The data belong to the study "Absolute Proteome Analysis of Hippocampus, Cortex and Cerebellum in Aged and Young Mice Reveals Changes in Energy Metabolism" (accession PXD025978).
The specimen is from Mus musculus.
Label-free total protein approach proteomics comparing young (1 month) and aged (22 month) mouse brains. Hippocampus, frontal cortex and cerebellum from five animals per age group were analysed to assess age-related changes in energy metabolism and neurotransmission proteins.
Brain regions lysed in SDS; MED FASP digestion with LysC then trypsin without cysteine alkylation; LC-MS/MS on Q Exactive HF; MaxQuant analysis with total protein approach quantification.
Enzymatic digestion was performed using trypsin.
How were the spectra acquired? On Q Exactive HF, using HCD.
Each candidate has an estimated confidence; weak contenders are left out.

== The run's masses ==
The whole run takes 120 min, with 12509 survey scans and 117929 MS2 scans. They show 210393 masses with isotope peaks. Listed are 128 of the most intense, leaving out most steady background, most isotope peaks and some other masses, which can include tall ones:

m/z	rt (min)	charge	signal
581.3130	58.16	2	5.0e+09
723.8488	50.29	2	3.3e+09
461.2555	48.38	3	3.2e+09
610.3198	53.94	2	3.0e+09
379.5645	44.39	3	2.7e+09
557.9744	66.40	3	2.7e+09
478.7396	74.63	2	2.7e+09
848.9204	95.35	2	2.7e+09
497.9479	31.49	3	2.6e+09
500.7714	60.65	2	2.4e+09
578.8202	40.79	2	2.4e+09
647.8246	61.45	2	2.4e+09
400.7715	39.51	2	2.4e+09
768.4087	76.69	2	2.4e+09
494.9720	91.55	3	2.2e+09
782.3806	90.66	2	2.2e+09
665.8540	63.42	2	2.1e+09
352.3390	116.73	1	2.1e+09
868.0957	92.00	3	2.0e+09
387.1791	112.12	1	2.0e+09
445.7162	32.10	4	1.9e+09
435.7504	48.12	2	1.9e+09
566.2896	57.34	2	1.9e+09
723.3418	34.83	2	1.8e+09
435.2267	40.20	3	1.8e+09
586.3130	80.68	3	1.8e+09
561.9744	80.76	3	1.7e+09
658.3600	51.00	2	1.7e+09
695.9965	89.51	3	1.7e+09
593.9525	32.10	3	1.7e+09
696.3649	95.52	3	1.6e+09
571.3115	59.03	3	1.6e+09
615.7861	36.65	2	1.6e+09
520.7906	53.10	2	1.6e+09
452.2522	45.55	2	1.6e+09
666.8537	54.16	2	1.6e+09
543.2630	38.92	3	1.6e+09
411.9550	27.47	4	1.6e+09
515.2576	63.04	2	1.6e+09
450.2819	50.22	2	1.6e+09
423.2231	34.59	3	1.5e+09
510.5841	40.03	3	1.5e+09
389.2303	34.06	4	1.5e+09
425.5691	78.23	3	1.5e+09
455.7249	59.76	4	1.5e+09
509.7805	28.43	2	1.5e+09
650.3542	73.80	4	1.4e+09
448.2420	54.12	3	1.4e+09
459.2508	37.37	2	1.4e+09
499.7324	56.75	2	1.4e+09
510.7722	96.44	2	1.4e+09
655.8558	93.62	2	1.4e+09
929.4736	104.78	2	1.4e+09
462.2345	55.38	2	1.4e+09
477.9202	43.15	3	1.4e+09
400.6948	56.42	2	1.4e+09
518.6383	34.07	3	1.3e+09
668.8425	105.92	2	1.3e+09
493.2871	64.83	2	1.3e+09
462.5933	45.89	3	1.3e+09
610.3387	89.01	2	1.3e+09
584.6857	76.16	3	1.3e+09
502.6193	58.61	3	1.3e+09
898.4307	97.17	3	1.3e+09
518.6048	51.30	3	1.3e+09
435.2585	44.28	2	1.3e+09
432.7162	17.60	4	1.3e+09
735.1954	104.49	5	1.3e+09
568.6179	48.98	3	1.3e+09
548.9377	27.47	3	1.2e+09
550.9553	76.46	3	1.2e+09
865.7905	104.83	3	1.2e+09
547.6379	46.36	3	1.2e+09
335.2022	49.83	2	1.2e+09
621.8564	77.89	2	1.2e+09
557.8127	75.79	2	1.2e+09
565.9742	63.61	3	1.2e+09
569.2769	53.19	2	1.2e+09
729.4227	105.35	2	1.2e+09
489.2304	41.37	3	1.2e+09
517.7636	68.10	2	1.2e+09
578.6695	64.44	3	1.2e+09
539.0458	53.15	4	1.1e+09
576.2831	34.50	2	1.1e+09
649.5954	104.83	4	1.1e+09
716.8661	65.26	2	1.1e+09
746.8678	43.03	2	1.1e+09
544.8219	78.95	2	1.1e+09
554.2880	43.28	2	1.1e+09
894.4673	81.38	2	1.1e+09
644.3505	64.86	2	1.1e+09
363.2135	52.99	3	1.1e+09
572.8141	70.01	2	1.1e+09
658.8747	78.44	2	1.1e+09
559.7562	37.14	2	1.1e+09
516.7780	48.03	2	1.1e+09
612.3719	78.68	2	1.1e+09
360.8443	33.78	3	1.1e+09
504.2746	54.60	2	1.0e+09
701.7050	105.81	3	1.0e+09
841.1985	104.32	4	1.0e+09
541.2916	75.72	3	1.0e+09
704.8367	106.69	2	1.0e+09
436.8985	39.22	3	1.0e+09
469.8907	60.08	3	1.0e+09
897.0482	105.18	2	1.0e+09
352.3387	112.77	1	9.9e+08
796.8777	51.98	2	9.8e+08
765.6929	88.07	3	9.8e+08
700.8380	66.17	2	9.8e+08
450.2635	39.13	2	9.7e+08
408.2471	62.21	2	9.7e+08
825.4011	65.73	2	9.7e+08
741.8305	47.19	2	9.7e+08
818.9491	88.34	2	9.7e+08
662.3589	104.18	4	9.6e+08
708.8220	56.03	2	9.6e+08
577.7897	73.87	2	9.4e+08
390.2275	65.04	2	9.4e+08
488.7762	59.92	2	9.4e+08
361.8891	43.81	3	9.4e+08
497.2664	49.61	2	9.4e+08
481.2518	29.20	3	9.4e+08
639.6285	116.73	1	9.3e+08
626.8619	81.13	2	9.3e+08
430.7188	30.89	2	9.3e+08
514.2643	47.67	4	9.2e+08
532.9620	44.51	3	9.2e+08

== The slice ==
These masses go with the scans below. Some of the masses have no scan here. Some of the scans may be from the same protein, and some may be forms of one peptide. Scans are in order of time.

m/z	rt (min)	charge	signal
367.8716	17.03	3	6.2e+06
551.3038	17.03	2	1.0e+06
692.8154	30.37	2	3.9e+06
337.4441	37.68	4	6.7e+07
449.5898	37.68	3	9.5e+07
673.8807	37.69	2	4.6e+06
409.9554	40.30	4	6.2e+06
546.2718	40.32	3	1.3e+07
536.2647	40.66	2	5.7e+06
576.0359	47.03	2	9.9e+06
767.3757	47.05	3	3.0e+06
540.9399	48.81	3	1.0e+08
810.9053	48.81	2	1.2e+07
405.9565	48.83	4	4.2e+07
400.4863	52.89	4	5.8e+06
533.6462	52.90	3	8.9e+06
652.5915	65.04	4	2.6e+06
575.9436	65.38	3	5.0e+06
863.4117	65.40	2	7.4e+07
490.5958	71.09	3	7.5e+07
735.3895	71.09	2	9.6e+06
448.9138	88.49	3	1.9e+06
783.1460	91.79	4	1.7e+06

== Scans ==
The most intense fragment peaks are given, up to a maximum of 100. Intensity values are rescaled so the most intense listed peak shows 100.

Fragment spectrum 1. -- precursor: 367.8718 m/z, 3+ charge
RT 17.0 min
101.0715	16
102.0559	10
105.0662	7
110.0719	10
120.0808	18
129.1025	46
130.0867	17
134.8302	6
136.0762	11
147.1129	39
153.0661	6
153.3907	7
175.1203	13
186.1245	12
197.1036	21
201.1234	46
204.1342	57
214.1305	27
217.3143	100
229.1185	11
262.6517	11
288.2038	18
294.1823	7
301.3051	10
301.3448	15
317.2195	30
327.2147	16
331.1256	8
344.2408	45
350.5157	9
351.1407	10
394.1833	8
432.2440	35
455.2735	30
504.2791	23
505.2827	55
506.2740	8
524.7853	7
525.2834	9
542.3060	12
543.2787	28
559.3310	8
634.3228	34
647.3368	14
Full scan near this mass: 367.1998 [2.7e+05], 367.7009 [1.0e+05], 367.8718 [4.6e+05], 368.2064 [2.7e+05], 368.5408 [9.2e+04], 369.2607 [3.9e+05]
Possible identities:
#1 GRLQSQDLGK	very strong
Peaks accounted for: 204.1342 is y2 | 129.1025 is y1-H2O | 147.1129 is y1 | 432.2440 is y4 | 317.2195 is y3 | 455.2735 is b4 | 543.2787 is y5-NH3 | 214.1305 is b2 | 197.1036 is b2-NH3 | 130.0867 is y1-NH3 | 327.2147 is b3 | 101.0715 is immonium Q | 647.3368 is y6 | 542.3060 is b5 | 186.1245 is y2-H2O | 262.6517 is b5-H2O++ | 525.2834 is b5-NH3 | 331.1256 is SQD internal

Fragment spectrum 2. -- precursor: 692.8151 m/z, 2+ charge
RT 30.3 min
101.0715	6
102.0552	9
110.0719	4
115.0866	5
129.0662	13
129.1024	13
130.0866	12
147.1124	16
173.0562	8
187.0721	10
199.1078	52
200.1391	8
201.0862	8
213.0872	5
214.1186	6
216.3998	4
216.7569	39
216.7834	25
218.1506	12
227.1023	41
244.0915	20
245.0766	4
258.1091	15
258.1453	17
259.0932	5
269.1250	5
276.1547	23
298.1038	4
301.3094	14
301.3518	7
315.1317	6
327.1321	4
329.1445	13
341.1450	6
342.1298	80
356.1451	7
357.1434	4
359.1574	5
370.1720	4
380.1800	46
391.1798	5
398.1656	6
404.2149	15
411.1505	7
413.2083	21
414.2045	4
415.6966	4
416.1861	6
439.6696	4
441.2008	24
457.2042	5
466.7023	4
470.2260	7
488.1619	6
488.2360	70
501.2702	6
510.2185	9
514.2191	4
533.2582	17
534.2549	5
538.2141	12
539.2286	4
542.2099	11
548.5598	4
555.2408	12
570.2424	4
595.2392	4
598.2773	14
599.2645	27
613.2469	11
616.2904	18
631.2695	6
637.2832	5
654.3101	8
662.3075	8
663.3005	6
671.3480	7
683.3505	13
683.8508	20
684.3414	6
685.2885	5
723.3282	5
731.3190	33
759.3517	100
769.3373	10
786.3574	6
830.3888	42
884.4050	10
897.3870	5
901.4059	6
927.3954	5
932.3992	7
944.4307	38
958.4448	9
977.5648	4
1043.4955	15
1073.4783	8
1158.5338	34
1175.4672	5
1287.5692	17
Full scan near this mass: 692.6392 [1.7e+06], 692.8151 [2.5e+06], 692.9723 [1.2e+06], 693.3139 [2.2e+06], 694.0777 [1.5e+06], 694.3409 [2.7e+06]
Possible identities:
#1 PEDVNVDQPDEK	very strong
Peaks accounted for: 342.1298 is b3 | 488.2360 is y4 | 199.1078 is a2 | 830.3888 is y7 | 227.1023 is b2 | 944.4307 is y8 | 1158.5338 is y10 | 731.3190 is y6 | 599.2645 is y5-NH3 | 441.2008 is b4 | 276.1547 is y2 | 244.0915 is DQ internal | 616.2904 is y5 | 1287.5692 is y11 | 258.1453 is y2-H2O | 147.1124 is y1 | 1043.4955 is y9 | 598.2773 is y5-H2O | 129.1024 is y1-H2O | 329.1445 is DVN internal | 538.2141 is b5-NH3 | 130.0866 is y1-NH3 | 555.2408 is b5 | 769.3373 is b7 | 102.0552 is immonium E | 654.3101 is b6 | 470.2260 is y4-H2O | 101.0715 is immonium Q | 341.1450 is DQP internal | 214.1186 is VN internal | 457.2042 is NVDQ internal | 927.3954 is y8-NH3 | 213.0872 is PD internal | 637.2832 is b6-NH3 | 897.3870 is b8 | 391.1798 is y3 | 415.6966 is y7++ | 245.0766 is ED internal

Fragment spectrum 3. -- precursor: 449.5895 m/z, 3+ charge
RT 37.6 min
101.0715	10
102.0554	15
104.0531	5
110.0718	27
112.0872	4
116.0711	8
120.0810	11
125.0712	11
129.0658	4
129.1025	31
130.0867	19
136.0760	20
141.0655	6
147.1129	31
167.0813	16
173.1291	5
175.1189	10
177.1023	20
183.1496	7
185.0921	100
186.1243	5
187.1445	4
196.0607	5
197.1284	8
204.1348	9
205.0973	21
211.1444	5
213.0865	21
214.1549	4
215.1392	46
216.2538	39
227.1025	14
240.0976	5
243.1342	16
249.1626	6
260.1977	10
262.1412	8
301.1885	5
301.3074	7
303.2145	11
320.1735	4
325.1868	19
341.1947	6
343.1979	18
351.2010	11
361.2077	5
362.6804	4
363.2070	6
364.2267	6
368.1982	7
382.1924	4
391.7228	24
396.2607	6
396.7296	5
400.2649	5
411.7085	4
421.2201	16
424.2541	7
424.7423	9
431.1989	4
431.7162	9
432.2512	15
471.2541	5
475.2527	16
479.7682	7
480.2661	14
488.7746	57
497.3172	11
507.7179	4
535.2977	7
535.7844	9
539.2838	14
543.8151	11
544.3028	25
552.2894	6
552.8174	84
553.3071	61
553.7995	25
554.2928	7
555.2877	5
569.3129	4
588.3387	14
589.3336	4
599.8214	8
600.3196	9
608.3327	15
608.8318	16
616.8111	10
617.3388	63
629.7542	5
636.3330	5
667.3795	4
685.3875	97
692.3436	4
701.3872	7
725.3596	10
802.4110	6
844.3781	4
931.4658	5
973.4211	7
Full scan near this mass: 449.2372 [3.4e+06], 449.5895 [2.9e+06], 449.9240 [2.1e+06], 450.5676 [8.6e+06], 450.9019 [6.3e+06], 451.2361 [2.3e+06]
Possible identities:
#1 LEQLAARFDRK	very strong
Peaks accounted for: 552.8174 is y9++ | 617.3388 is y10++ | 215.1392 is a2 | 147.1129 is y1 | 129.1025 is y1-H2O | 544.3028 is y9-NH3++ | 130.0867 is y1-NH3 | 343.1979 is a3 | 243.1342 is b2 | 608.8318 is y10-NH3++ | 432.2512 is y7++ | 102.0554 is immonium E | 303.2145 is y2 | 543.8151 is y9-H2O++ | 120.0810 is immonium F | 101.0715 is immonium Q | 361.2077 is y5++ | 396.7296 is y6++ | 112.0872 is immonium R-NH3
Apparently also in the isolation window: DPPLNVDK [z=2] - 213.0865 is b2 | 262.1412 is y2 | 475.2527 is y4 | 588.3387 is y5 | 636.3330 is b6 | 685.3875 is y6

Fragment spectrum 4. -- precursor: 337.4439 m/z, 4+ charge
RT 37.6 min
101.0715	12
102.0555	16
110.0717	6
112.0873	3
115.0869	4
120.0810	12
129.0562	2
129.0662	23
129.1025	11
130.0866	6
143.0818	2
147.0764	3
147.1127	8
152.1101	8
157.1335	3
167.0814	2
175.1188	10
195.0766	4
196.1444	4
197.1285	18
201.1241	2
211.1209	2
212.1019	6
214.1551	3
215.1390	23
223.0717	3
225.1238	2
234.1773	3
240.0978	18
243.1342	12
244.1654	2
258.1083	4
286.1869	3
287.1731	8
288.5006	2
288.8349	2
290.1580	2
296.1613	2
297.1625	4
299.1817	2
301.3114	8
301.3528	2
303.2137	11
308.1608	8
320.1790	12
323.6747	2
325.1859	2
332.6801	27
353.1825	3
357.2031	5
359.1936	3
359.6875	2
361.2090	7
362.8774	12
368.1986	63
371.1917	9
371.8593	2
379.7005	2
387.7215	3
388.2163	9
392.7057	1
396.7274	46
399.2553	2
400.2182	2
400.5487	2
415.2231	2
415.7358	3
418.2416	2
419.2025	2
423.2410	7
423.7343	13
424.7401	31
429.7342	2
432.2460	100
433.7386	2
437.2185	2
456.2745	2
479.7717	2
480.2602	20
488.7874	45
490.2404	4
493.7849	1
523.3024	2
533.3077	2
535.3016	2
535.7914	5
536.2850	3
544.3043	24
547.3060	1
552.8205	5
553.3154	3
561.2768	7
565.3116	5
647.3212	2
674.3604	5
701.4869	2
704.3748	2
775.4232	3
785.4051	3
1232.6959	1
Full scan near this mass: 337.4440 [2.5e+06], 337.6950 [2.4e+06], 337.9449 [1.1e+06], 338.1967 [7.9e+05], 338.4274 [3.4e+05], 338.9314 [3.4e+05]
The same neutral mass as scan 3, in a different charge state and at about the same time. Recurring here: scan 3's b2, y1, y2, y5++, y6++, y7++ and y9++.
Possible identities:
#1 LEQLAARFDRK	very strong
Peaks accounted for: 432.2460 is y7++ | 396.7274 is y6++ | 488.7874 is y8++ | 544.3043 is y9-NH3++ | 215.1390 is a2 | 240.0978 is EQ-H2O internal | 102.0555 is immonium E | 423.7343 is y7-NH3++ | 101.0715 is immonium Q | 120.0810 is immonium F | 243.1342 is b2 | 303.2137 is y2 | 129.1025 is y1-H2O | 371.1917 is b3 | 388.2163 is y6-NH3++ | 152.1101 is y2++ | 147.1127 is y1 | 423.2410 is y7-H2O++ | 361.2090 is y5++ | 130.0866 is y1-NH3 | 552.8205 is y9++ | 565.3116 is y4 | 115.0869 is AA-CO internal | 258.1083 is EQ internal | 490.2404 is ARFD internal | 353.1825 is b3-H2O | 775.4232 is y6-NH3 | 387.7215 is y6-H2O++ | 112.0873 is immonium R-NH3 | 286.1869 is y2-NH3 | 419.2025 is RFD internal | 288.8349 is y7+++ 13C | 288.5006 is y7+++ | 418.2416 is y3 | 143.0818 is AA internal | 299.1817 is AAR internal | 225.1238 is b2-H2O

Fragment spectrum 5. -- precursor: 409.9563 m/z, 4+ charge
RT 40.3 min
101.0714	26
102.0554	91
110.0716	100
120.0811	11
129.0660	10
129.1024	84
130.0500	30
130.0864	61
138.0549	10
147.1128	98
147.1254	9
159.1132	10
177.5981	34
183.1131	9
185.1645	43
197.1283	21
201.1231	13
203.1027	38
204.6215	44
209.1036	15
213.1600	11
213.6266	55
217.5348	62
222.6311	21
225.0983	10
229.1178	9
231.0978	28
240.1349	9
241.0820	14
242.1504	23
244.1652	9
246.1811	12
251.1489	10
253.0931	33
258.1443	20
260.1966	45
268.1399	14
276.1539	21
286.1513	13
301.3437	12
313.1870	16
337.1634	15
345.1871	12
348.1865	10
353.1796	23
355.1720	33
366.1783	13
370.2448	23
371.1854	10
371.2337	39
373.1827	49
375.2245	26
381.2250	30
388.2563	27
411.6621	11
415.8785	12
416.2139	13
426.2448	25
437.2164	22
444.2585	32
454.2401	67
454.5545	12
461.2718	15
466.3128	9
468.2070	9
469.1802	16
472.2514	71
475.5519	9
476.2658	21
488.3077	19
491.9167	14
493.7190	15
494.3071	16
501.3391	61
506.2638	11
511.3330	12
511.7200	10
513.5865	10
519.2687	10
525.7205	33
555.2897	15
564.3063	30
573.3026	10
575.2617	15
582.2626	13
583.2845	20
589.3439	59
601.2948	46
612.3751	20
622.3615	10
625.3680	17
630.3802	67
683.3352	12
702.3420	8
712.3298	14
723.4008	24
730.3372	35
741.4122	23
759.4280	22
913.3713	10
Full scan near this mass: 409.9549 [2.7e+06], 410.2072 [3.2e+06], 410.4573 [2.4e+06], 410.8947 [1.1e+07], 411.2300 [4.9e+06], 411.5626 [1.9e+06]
Possible identities:
#1 VLDHAM[Oxidation]EAEHLVEK	very strong
Peaks accounted for: 110.0716 is immonium H | 147.1128 is y1 | 102.0554 is immonium E | 129.1024 is y1-H2O | 130.0864 is y1-NH3 | 185.1645 is a2 | 375.2245 is y3 | 437.2164 is y11+++ | 276.1539 is y2 | 258.1443 is y2-H2O | 488.3077 is y4 | 625.3680 is y5 | 313.1870 is y5++ | 454.5545 is b12+++ | 213.1600 is b2 | 475.5519 is y12+++

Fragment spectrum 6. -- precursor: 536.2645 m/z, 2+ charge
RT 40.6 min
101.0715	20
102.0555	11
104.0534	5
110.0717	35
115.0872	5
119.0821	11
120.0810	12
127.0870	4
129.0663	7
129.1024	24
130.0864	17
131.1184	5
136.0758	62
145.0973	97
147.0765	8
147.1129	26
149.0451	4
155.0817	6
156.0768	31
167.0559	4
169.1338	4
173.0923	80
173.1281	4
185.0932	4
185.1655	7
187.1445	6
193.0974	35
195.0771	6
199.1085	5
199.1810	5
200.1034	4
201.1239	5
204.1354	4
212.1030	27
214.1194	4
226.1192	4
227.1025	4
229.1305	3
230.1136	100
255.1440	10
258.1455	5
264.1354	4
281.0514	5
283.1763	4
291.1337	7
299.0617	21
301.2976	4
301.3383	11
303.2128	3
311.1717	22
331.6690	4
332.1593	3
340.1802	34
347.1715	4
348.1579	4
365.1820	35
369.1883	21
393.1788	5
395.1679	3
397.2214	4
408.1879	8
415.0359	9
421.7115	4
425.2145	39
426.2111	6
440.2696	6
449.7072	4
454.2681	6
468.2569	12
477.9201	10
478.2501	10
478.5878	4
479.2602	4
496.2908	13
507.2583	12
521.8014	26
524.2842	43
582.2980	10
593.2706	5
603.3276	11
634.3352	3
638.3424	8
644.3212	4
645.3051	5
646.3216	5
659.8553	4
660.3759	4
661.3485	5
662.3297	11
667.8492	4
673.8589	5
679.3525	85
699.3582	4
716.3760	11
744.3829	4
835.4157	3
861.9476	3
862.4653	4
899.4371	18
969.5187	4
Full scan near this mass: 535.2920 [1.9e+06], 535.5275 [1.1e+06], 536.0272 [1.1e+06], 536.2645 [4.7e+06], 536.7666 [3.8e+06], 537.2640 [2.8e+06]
Possible identities:
#1 TAGYPNVNVH	very strong
Peaks accounted for: 230.1136 is b3 | 145.0973 is a2 | 679.3525 is y6 | 173.0923 is b2 | 136.0758 is immonium Y | 524.2842 is PNVNV internal | 425.2145 is PNVN internal | 110.0717 is immonium H | 365.1820 is a4 | 340.1802 is y6++ | 156.0768 is y1 | 212.1030 is b3-H2O | 311.1717 is PNV internal | 369.1883 is y3 | 101.0715 is AG-CO internal | 899.4371 is y8 | 468.2569 is y4 | 662.3297 is y6-NH3 | 255.1440 is y2 | 582.2980 is y5 | 129.0663 is AG internal | 155.0817 is b2-H2O | 393.1788 is b4 | 421.7115 is y7++ | 331.6690 is y6-NH3++ | 214.1194 is NV internal

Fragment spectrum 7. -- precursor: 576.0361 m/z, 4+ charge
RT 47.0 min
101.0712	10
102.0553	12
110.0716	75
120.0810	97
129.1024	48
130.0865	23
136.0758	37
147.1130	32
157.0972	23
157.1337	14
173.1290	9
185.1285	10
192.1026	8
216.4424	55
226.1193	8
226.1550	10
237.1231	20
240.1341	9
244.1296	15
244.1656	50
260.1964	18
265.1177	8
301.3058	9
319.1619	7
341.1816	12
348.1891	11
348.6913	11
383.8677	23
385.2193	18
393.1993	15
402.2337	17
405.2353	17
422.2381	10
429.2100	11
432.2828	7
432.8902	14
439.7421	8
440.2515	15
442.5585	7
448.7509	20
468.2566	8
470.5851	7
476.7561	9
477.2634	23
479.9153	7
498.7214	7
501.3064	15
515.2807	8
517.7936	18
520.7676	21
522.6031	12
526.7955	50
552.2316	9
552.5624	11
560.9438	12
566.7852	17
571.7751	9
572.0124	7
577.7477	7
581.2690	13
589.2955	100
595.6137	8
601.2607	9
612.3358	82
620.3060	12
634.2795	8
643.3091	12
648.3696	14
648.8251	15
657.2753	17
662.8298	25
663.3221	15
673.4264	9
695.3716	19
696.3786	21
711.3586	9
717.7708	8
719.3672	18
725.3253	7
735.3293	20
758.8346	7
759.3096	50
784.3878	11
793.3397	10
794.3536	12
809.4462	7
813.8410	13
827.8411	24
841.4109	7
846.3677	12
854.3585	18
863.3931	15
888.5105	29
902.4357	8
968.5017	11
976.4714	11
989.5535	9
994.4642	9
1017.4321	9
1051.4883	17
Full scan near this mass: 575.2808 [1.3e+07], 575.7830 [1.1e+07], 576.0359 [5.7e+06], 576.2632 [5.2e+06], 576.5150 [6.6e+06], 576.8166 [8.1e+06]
Possible identities:
#1 LRDNREQQHFLQDCQELK with an M+1 precursor	very strong
Peaks accounted for: 589.2955 is b9++ | 120.0810 is immonium F | 110.0716 is immonium H | 129.1024 is y1-H2O | 147.1130 is y1 | 662.8298 is b10++ | 130.0865 is y1-NH3 | 520.7676 is b8++ | 735.3293 is y6 | 260.1964 is y2 | 385.2193 is b3 | 719.3672 is b11++ | 863.3931 is y7 | 393.1993 is b9+++ | 846.3677 is y7-NH3 | 560.9438 is b13+++ | 102.0553 is immonium E | 620.3060 is y5 | 522.6031 is b12+++ | 976.4714 is y8 | 101.0712 is immonium Q | 479.9153 is b11+++

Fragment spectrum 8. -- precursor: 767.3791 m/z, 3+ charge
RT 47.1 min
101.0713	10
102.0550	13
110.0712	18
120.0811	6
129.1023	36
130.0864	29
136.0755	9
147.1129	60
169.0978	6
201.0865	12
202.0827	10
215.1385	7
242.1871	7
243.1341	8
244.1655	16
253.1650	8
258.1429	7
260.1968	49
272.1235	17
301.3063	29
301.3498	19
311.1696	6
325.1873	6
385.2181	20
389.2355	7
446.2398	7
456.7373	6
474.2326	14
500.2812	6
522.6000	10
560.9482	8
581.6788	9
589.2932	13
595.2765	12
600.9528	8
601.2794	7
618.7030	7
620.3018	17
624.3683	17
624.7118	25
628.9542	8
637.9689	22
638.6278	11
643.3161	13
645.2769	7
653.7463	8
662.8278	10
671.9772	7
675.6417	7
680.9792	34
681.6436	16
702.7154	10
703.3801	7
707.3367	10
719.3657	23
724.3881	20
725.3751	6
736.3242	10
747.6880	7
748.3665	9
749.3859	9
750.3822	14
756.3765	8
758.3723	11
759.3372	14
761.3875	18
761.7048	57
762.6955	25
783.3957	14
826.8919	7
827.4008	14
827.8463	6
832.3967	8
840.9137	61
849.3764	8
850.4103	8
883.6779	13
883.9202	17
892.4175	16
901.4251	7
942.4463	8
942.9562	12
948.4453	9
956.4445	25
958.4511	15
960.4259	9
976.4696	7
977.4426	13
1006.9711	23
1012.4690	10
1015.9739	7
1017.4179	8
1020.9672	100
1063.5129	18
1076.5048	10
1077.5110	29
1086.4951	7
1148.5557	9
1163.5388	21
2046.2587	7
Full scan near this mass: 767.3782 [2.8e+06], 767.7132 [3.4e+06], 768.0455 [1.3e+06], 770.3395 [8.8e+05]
Possible identities:
#1 LRDNREQQHFLQDCQELK	very strong
Peaks accounted for: 1020.9672 is b16++ | 840.9137 is b13++ | 147.1129 is y1 | 761.7048 is parent-NH3+++ | 260.1968 is y2 | 129.1023 is y1-H2O | 1077.5110 is b17++ | 130.0864 is y1-NH3 | 956.4445 is b15++ | 1006.9711 is y16-H2O++ | 719.3657 is b11++ | 385.2181 is b3 | 761.3875 is parent-H2O+++ | 110.0712 is immonium H | 620.3018 is y5 | 883.9202 is b14-NH3++ | 892.4175 is b14++ | 958.4511 is y15++ | 783.3957 is b12++ | 589.2932 is b9++ | 102.0550 is immonium E | 1012.4690 is b16-NH3++ | 101.0713 is immonium Q | 662.8278 is b10++ | 832.3967 is b13-NH3++ | 253.1650 is b2-NH3 | 243.1341 is EL internal | 976.4696 is y8 | 901.4251 is y14++ | 389.2355 is y3 | 215.1385 is EL-CO internal | 242.1871 is y2-H2O | 1015.9739 is y16++ | 456.7373 is b7++ | 120.0811 is immonium F

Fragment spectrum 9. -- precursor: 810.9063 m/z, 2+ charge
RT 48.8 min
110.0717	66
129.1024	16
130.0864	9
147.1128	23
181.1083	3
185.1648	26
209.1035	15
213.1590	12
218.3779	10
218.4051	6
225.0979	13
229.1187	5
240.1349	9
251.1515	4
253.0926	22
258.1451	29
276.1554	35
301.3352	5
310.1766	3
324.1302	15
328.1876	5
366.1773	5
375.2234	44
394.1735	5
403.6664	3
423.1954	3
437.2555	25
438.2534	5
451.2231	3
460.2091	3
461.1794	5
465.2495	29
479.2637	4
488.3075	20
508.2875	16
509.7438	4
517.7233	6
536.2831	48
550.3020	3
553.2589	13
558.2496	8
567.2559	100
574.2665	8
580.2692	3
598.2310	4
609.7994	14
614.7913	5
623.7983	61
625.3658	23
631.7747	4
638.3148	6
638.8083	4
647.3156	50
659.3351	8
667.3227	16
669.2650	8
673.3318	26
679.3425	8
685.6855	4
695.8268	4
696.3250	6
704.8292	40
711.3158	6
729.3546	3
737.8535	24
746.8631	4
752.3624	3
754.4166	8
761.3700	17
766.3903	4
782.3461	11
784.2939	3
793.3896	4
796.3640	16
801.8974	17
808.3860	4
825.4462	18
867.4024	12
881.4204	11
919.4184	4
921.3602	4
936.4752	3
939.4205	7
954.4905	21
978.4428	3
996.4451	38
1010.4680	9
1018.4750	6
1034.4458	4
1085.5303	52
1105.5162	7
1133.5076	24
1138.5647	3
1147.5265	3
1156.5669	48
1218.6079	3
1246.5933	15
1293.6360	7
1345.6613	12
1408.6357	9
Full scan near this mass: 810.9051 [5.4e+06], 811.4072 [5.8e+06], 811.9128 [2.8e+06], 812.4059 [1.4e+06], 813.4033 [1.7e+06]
Compared with scan 5, this peptide measures about 16.00 Da lighter. The peaks in common include that scan's b2, y1, y2, y3, y4 and y5.
Possible identities:
#1 VLDHAMEAEHLVEK	very strong
Peaks accounted for: 567.2559 is b10++ | 110.0717 is immonium H | 623.7983 is b11++ | 1085.5303 is y9 | 647.3156 is y11++ | 1156.5669 is y10 | 536.2831 is b5 | 375.2234 is y3 | 704.8292 is y12++ | 996.4451 is b9 | 276.1554 is y2 | 258.1451 is y2-H2O | 465.2495 is b4 | 673.3318 is b12++ | 185.1648 is a2 | 737.8535 is b13++ | 1133.5076 is b10 | 147.1128 is y1 | 625.3658 is y5 | 253.0926 is DH internal | 954.4905 is y8 | 488.3075 is y4 | 825.4462 is y7 | 801.8974 is parent-H2O++ | 761.3700 is y13++ | 508.2875 is a5 | 796.3640 is b7 | 667.3227 is b6 | 129.1024 is y1-H2O | 1246.5933 is b11 | 209.1035 is HA internal | 324.1302 is DHA internal | 225.0979 is DH-CO internal | 1345.6613 is b12 | 867.4024 is b8 | 213.1590 is b2 | 130.0864 is y1-NH3 | 558.2496 is b10-H2O++ | 754.4166 is y6 | 1293.6360 is y11 | 1105.5162 is a10 | 638.3148 is y11-H2O++ | 696.3250 is y12-H2O++ 13C | 614.7913 is b11-H2O++ | 328.1876 is b3 | 366.1773 is LDH internal | 229.1187 is LD internal | 695.8268 is y12-H2O++ | 251.1515 is HL internal | 479.2637 is EHLV internal | 638.8083 is y11-NH3++ | 978.4428 is b9-H2O | 752.3624 is y13-H2O++ | 310.1766 is b3-H2O | 1138.5647 is y10-H2O | 936.4752 is y8-H2O | 181.1083 is HA-CO internal

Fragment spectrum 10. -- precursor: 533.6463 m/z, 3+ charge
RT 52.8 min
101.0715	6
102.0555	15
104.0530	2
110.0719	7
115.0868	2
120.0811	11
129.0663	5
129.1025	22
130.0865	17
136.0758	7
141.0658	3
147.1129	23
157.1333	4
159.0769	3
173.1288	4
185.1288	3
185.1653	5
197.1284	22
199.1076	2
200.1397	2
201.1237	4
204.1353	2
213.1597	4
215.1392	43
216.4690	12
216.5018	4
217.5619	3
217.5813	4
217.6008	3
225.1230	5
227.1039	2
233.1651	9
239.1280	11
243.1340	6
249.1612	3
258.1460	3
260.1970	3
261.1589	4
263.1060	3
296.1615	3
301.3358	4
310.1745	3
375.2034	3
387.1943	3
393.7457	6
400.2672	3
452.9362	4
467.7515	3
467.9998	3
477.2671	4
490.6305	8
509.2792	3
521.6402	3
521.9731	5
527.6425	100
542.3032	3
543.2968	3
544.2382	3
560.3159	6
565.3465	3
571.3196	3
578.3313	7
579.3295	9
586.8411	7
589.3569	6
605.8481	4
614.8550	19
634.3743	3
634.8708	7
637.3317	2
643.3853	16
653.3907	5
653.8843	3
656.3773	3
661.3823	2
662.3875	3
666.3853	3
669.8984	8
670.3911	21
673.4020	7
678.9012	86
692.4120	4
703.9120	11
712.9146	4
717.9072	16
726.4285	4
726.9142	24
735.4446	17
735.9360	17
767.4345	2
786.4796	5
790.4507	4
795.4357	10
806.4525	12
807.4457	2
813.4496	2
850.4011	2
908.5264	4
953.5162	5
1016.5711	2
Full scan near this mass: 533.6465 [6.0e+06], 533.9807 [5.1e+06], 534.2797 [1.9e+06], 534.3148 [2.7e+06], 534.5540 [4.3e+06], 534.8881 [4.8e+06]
Possible identities:
#1 ELALRTELIRQEK	very strong
Peaks accounted for: 527.6425 is parent-H2O+++ | 678.9012 is y11++ | 215.1392 is a2 | 726.9142 is b12++ | 147.1129 is y1 | 129.1025 is y1-H2O | 670.3911 is y11-NH3++ | 130.0865 is y1-NH3 | 735.4446 is y12++ | 717.9072 is b12-H2O++ | 643.3853 is y10++ | 102.0555 is a1 | 795.4357 is b7-H2O | 490.6305 is y12+++ | 669.8984 is y11-H2O++ | 673.4020 is y5 | 586.8411 is y9++ | 578.3313 is y9-NH3++ | 634.8708 is y10-NH3++ | 243.1340 is b2 | 101.0715 is immonium Q | 560.3159 is y4 | 393.7457 is y6++ | 589.3569 is b10-H2O++ | 786.4796 is y6 | 225.1230 is b2-H2O | 653.3907 is b11-H2O++ | 908.5264 is b8-H2O | 452.9362 is y11+++ | 157.1333 is LA-CO internal | 656.3773 is y5-NH3 | 542.3032 is y4-H2O | 634.3743 is y10-H2O++ | 662.3875 is b11++ | 565.3465 is b5-H2O | 296.1615 is b3-H2O | 258.1460 is y2-H2O | 653.8843 is b11-NH3++ | 185.1288 is LA internal | 1016.5711 is y8 | 813.4496 is b7

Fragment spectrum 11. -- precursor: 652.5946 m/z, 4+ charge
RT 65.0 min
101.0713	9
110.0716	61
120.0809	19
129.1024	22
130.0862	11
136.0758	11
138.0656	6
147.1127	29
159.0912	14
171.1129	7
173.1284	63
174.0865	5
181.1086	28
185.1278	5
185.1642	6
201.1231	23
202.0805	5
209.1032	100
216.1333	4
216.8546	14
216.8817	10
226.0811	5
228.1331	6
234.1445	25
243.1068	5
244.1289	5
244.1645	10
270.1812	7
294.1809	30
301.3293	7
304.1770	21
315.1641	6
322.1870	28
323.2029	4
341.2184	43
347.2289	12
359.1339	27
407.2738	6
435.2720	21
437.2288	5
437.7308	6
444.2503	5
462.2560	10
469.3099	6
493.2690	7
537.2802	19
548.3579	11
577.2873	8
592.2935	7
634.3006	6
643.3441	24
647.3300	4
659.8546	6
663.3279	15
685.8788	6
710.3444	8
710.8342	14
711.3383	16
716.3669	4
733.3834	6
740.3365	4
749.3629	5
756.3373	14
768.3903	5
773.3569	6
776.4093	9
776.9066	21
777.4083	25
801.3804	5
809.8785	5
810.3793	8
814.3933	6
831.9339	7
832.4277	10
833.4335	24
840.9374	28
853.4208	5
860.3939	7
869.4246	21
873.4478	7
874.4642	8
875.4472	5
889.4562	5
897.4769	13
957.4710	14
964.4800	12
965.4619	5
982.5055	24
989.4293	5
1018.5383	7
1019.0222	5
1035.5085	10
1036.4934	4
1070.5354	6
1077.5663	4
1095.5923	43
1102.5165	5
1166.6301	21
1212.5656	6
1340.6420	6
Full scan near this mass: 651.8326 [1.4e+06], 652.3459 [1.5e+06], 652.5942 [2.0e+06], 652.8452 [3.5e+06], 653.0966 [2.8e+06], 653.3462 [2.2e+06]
Possible identities:
#1 SLSGVQNQLQSFNSYRTVEKPPK	very strong
Peaks accounted for: 173.1284 is a2 | 341.2184 is y3 | 147.1127 is y1 | 840.9374 is y14++ | 777.4083 is y13++ 13C | 201.1231 is b2 | 129.1024 is y1-H2O | 776.9066 is y13++ | 120.0809 is immonium F | 897.4769 is y15++ | 130.0862 is y1-NH3 | 136.0758 is immonium Y | 244.1645 is y2 | 832.4277 is y14-NH3++ | 101.0713 is immonium Q | 831.9339 is y14-H2O++ | 171.1129 is y3++ | 1018.5383 is y17++ | 733.3834 is y12++ | 469.3099 is y4 | 814.3933 is b8 | 659.8546 is y11++ | 768.3903 is y13-NH3++ | 244.1289 is SGV internal | 444.2503 is b5

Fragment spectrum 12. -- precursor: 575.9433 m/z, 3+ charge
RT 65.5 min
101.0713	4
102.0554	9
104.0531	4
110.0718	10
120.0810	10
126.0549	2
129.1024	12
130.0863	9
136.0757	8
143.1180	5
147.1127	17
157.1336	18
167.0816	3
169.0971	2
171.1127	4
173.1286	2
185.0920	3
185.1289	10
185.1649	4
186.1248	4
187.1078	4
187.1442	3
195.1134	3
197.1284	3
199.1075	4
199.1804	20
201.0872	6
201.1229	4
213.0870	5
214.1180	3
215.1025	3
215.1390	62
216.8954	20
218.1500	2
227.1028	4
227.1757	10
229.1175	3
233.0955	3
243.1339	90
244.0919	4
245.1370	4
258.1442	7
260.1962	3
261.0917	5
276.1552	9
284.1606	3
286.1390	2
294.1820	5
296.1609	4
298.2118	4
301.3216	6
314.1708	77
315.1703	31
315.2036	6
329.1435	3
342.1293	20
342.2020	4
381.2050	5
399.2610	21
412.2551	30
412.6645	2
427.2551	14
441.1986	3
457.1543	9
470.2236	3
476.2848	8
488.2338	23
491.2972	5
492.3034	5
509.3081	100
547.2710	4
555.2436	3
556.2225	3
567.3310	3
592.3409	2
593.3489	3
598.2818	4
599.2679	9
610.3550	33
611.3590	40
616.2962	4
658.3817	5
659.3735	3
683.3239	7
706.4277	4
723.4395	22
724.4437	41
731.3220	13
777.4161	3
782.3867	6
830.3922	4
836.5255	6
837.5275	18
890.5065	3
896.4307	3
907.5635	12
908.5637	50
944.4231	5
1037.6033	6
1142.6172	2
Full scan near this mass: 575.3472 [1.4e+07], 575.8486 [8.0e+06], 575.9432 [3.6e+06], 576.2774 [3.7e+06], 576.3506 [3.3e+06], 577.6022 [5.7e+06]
Against scan 2, this peptide measures about 341.19 Da heavier. Shared peaks include that scan's y1, y2, y4, y5, y6, y7 and y8. Moved by the same mass: scan 2's b3 to 683.3239 (b6 here), b4 to 782.3867 (b7 here), b5 to 896.4307 (b8 here).
Possible identities:
#1 LLDPEDVNVDQPDEK	strong
Peaks accounted for: 488.2338 is y4 | 199.1804 is a2 | 147.1127 is y1 | 731.3220 is y6 | 129.1024 is y1-H2O | 227.1757 is b2 | 276.1552 is y2 | 102.0554 is immonium E | 599.2679 is y5-NH3 | 130.0863 is y1-NH3 | 683.3239 is b6 | 258.1442 is y2-H2O | 782.3867 is b7 | 944.4231 is y8 | 616.2962 is y5 | 830.3922 is y7 | 101.0713 is immonium Q | 342.2020 is b3 | 598.2818 is y5-H2O | 896.4307 is b8 | 470.2236 is y4-H2O
Apparently also in the isolation window: LEAIITPPPAK [z=2] - 218.1500 is y2 | 243.1339 is b2 | 314.1708 is b3 | 315.2036 is y3 | 412.2551 is y4 | 427.2551 is b4 | 509.3081 is y5 | 610.3550 is y6 | 723.4395 is y7 | 836.5255 is y8 | 907.5635 is y9

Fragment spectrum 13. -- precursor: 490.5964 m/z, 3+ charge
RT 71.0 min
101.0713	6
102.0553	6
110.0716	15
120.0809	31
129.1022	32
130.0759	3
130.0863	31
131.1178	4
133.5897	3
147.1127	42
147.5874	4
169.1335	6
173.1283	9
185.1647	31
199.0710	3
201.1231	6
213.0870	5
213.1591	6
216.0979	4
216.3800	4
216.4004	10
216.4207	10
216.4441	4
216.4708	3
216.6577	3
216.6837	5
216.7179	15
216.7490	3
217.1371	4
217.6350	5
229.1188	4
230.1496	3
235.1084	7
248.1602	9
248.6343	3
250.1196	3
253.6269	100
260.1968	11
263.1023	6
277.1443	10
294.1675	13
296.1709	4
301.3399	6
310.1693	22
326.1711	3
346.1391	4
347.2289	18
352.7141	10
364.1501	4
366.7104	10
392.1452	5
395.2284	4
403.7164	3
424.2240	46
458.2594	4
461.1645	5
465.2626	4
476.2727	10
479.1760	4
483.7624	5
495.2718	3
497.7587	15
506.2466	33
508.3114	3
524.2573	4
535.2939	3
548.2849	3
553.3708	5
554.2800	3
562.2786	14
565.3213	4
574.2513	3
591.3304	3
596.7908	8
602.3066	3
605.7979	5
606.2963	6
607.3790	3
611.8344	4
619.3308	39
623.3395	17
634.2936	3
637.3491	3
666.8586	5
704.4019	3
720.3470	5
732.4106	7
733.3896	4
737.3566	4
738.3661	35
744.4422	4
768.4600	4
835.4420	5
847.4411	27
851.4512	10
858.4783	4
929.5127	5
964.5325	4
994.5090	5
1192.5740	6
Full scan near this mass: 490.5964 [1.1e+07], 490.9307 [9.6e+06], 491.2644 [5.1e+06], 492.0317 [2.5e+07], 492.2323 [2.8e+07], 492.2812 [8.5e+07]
Possible identities:
#1 HRPDLLDFESLK	very strong
Peaks accounted for: 253.6269 is b4++ | 424.2240 is b7++ | 147.1127 is y1 | 619.3308 is b5 | 738.3661 is y6 | 506.2466 is b4 | 129.1022 is y1-H2O | 130.0863 is y1-NH3 | 120.0809 is immonium F | 847.4411 is b7 | 310.1693 is b5++ | 347.2289 is y3 | 623.3395 is y5 | 110.0716 is immonium H | 497.7587 is b8++ | 562.2786 is b9++ | 294.1675 is b2 | 260.1968 is y2 | 476.2727 is y4 | 851.4512 is y7 | 366.7104 is b6++ | 173.1283 is SL-CO internal | 596.7908 is b10-H2O++ | 732.4106 is b6 | 235.1084 is DF-CO internal | 102.0553 is immonium E | 1192.5740 is b10-H2O | 201.1231 is SL internal | 263.1023 is DF internal | 606.2963 is b10++ 13C | 392.1452 is DFE internal | 994.5090 is b8 | 605.7979 is b10++ | 213.0870 is PD internal | 666.8586 is y11++ | 364.1501 is FES internal | 479.1760 is DFES internal | 147.5874 is b2++ | 458.2594 is y4-H2O | 229.1188 is DL internal | 964.5325 is y8 | 346.1391 is FES-H2O internal | 602.3066 is b5-NH3 | 326.1711 is PDL internal | 554.2800 is PDLLD internal
Apparently also in the isolation window: VLQSIANHVLFTK [z=3] - 213.1591 is b2 | 248.1602 is y2 | 395.2284 is y3 | 508.3114 is y4 | 607.3790 is y5 | 744.4422 is y6 | 858.4783 is y7

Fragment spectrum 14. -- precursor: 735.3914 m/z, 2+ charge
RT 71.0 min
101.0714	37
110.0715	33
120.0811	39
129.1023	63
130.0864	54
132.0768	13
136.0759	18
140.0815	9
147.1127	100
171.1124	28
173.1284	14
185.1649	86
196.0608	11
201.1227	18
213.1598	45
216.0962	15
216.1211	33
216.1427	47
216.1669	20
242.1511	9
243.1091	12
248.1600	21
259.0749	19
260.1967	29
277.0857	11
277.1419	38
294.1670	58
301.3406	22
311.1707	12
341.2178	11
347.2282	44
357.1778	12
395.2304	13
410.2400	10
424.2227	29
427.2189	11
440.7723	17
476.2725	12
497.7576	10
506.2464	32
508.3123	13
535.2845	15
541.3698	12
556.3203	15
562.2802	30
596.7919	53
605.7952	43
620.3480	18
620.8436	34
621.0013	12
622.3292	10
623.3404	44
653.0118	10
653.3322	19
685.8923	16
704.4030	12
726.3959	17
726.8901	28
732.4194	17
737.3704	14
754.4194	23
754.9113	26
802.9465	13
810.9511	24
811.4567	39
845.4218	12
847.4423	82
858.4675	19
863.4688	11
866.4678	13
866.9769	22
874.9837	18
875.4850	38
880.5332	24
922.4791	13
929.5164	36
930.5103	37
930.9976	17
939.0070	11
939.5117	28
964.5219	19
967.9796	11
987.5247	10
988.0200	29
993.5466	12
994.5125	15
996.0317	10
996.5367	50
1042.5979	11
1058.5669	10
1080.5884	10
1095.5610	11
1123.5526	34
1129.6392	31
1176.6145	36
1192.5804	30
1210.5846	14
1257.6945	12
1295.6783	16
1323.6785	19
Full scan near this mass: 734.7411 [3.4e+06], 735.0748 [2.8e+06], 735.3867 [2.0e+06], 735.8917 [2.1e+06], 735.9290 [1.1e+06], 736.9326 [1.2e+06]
Same neutral mass as scan 13, in a different charge state and at about the same time. The peaks in common include scan 13's b8++, b9++, b10++, y1, y2, y3, y4 and y5.
Possible identities:
#1 HRPDLLDFESLK	very strong
Peaks accounted for: 147.1127 is y1 | 847.4423 is b7 | 129.1023 is y1-H2O | 294.1670 is b2 | 130.0864 is y1-NH3 | 596.7919 is b10-H2O++ | 623.3404 is y5 | 347.2282 is y3 | 605.7952 is b10++ | 120.0811 is immonium F | 277.1419 is b2-NH3 | 1176.6145 is y10 | 1123.5526 is b9 | 110.0715 is immonium H | 506.2464 is b4 | 562.2802 is b9++ | 1192.5804 is b10-H2O | 424.2227 is b7++ | 260.1967 is y2 | 653.3322 is b11-H2O++ | 1323.6785 is b11 | 201.1227 is SL internal | 732.4194 is b6 | 1295.6783 is a11 | 994.5125 is b8 | 1210.5846 is b10 | 173.1284 is SL-CO internal | 476.2725 is y4 | 1095.5610 is a9 | 497.7576 is b8++

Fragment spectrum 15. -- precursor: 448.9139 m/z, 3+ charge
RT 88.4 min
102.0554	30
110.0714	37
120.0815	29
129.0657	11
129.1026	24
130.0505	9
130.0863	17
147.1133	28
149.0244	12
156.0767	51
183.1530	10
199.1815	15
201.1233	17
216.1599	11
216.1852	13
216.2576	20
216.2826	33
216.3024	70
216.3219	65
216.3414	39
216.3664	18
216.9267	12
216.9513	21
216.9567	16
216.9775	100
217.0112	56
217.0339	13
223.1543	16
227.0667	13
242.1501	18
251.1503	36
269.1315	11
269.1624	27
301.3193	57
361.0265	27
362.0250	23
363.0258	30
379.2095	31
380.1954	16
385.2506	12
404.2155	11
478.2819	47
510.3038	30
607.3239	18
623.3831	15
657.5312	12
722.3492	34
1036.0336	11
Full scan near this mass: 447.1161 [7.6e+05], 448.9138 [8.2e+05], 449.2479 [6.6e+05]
Possible identities:
#1 HLAGVEDLLQLH	very strong
Peaks accounted for: 156.0767 is y1 | 478.2819 is b5 | 110.0714 is immonium H | 251.1503 is b2 | 722.3492 is b7 | 379.2095 is b4 | 102.0554 is immonium E | 510.3038 is y4 | 269.1624 is y2 | 242.1501 is LAG internal | 607.3239 is b6 | 380.1954 is y3-NH3 | 223.1543 is a2 | 623.3831 is y5

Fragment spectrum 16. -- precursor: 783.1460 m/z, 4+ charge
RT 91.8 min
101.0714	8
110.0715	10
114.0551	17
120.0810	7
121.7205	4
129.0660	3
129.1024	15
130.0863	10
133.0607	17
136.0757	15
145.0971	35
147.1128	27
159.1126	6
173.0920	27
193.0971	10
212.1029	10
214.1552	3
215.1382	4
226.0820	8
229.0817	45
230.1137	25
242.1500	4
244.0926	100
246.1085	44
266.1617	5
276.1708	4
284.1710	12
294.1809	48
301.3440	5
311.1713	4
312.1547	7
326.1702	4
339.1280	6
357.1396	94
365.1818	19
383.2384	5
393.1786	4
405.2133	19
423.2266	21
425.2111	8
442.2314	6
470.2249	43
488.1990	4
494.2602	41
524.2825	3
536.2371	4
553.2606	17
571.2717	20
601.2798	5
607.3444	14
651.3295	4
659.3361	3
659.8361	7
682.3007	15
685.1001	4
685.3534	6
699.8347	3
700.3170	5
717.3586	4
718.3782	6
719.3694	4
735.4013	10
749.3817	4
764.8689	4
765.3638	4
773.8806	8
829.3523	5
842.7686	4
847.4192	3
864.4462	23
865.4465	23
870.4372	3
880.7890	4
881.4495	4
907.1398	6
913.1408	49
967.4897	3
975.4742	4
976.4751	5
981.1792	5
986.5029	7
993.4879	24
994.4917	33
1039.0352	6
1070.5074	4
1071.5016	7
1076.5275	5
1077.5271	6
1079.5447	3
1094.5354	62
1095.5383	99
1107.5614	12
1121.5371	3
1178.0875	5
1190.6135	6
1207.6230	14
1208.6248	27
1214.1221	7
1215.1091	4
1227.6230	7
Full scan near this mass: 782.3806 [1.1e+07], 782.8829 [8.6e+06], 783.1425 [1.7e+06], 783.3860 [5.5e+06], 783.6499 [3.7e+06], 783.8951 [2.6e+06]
Relative to scan 6, this peptide measures about 2058.04 Da heavier. Recurring here: scan 6's b2, b3 and b4.
Possible identities:
#1 TAGYPNVNVHNFTTSWRDGLAFNAIVHK	strong
Peaks accounted for: 913.1408 is y24+++ | 145.0971 is a2 | 147.1128 is y1 | 173.0920 is b2 | 230.1137 is b3 | 365.1818 is a4 | 129.1024 is y1-H2O | 136.0757 is immonium Y | 284.1710 is y2 | 1107.5614 is y19++ | 212.1029 is b3-H2O | 110.0715 is immonium H | 130.0863 is y1-NH3 | 986.5029 is y26+++ | 120.0810 is immonium F | 1214.1221 is y21++ | 1039.0352 is y18++ | 383.2384 is y3 | 266.1617 is y2-H2O | 393.1786 is b4 | 880.7890 is y23+++ | 842.7686 is y22+++ | 967.4897 is y25+++ | 699.8347 is b13-NH3++

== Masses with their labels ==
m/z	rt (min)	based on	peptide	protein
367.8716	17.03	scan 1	GRLQSQDLGK	Sptbn2
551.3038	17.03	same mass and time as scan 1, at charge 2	GRLQSQDLGK	Sptbn2
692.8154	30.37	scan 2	PEDVNVDQPDEK	Sptbn2
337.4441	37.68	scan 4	LEQLAARFDRK	Sptbn2
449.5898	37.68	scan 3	LEQLAARFDRK	Sptbn2
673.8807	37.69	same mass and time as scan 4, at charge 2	LEQLAARFDRK	Sptbn2
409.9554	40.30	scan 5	VLDHAM[Oxidation]EAEHLVEK	Sptbn2
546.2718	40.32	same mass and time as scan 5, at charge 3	VLDHAM[Oxidation]EAEHLVEK	Sptbn2
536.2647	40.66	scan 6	TAGYPNVNVH	Sptbn2
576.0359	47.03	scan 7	LRDNREQQHFLQDCQELK with an M+1 precursor	a variant or close relative of Sptbn2
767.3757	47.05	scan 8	LRDNREQQHFLQDCQELK	a variant or close relative of Sptbn2
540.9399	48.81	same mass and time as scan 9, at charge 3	VLDHAMEAEHLVEK	Sptbn2
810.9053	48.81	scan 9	VLDHAMEAEHLVEK	Sptbn2
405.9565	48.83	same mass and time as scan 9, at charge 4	VLDHAMEAEHLVEK	Sptbn2
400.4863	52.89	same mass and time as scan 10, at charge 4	ELALRTELIRQEK	Sptbn2
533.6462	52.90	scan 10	ELALRTELIRQEK	Sptbn2
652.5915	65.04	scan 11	SLSGVQNQLQSFNSYRTVEKPPK	Sptbn2
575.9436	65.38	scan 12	LLDPEDVNVDQPDEK	Sptbn2
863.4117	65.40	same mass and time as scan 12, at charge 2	LLDPEDVNVDQPDEK	Sptbn2
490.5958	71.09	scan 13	HRPDLLDFESLK	Sptbn2
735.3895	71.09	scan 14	HRPDLLDFESLK	Sptbn2
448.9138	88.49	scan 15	HLAGVEDLLQLH	Sptbn2
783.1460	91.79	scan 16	TAGYPNVNVHNFTTSWRDGLAFNAIVHK	Sptbn2

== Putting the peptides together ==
- Scans 1, 2, 3, 4, 5, 6, 7, 8, 9, 10, 11, 12, 13, 14, 15 and 16: 12 peptides of Spectrin beta chain (Sptbn2, Q68FG2) or of its close relatives.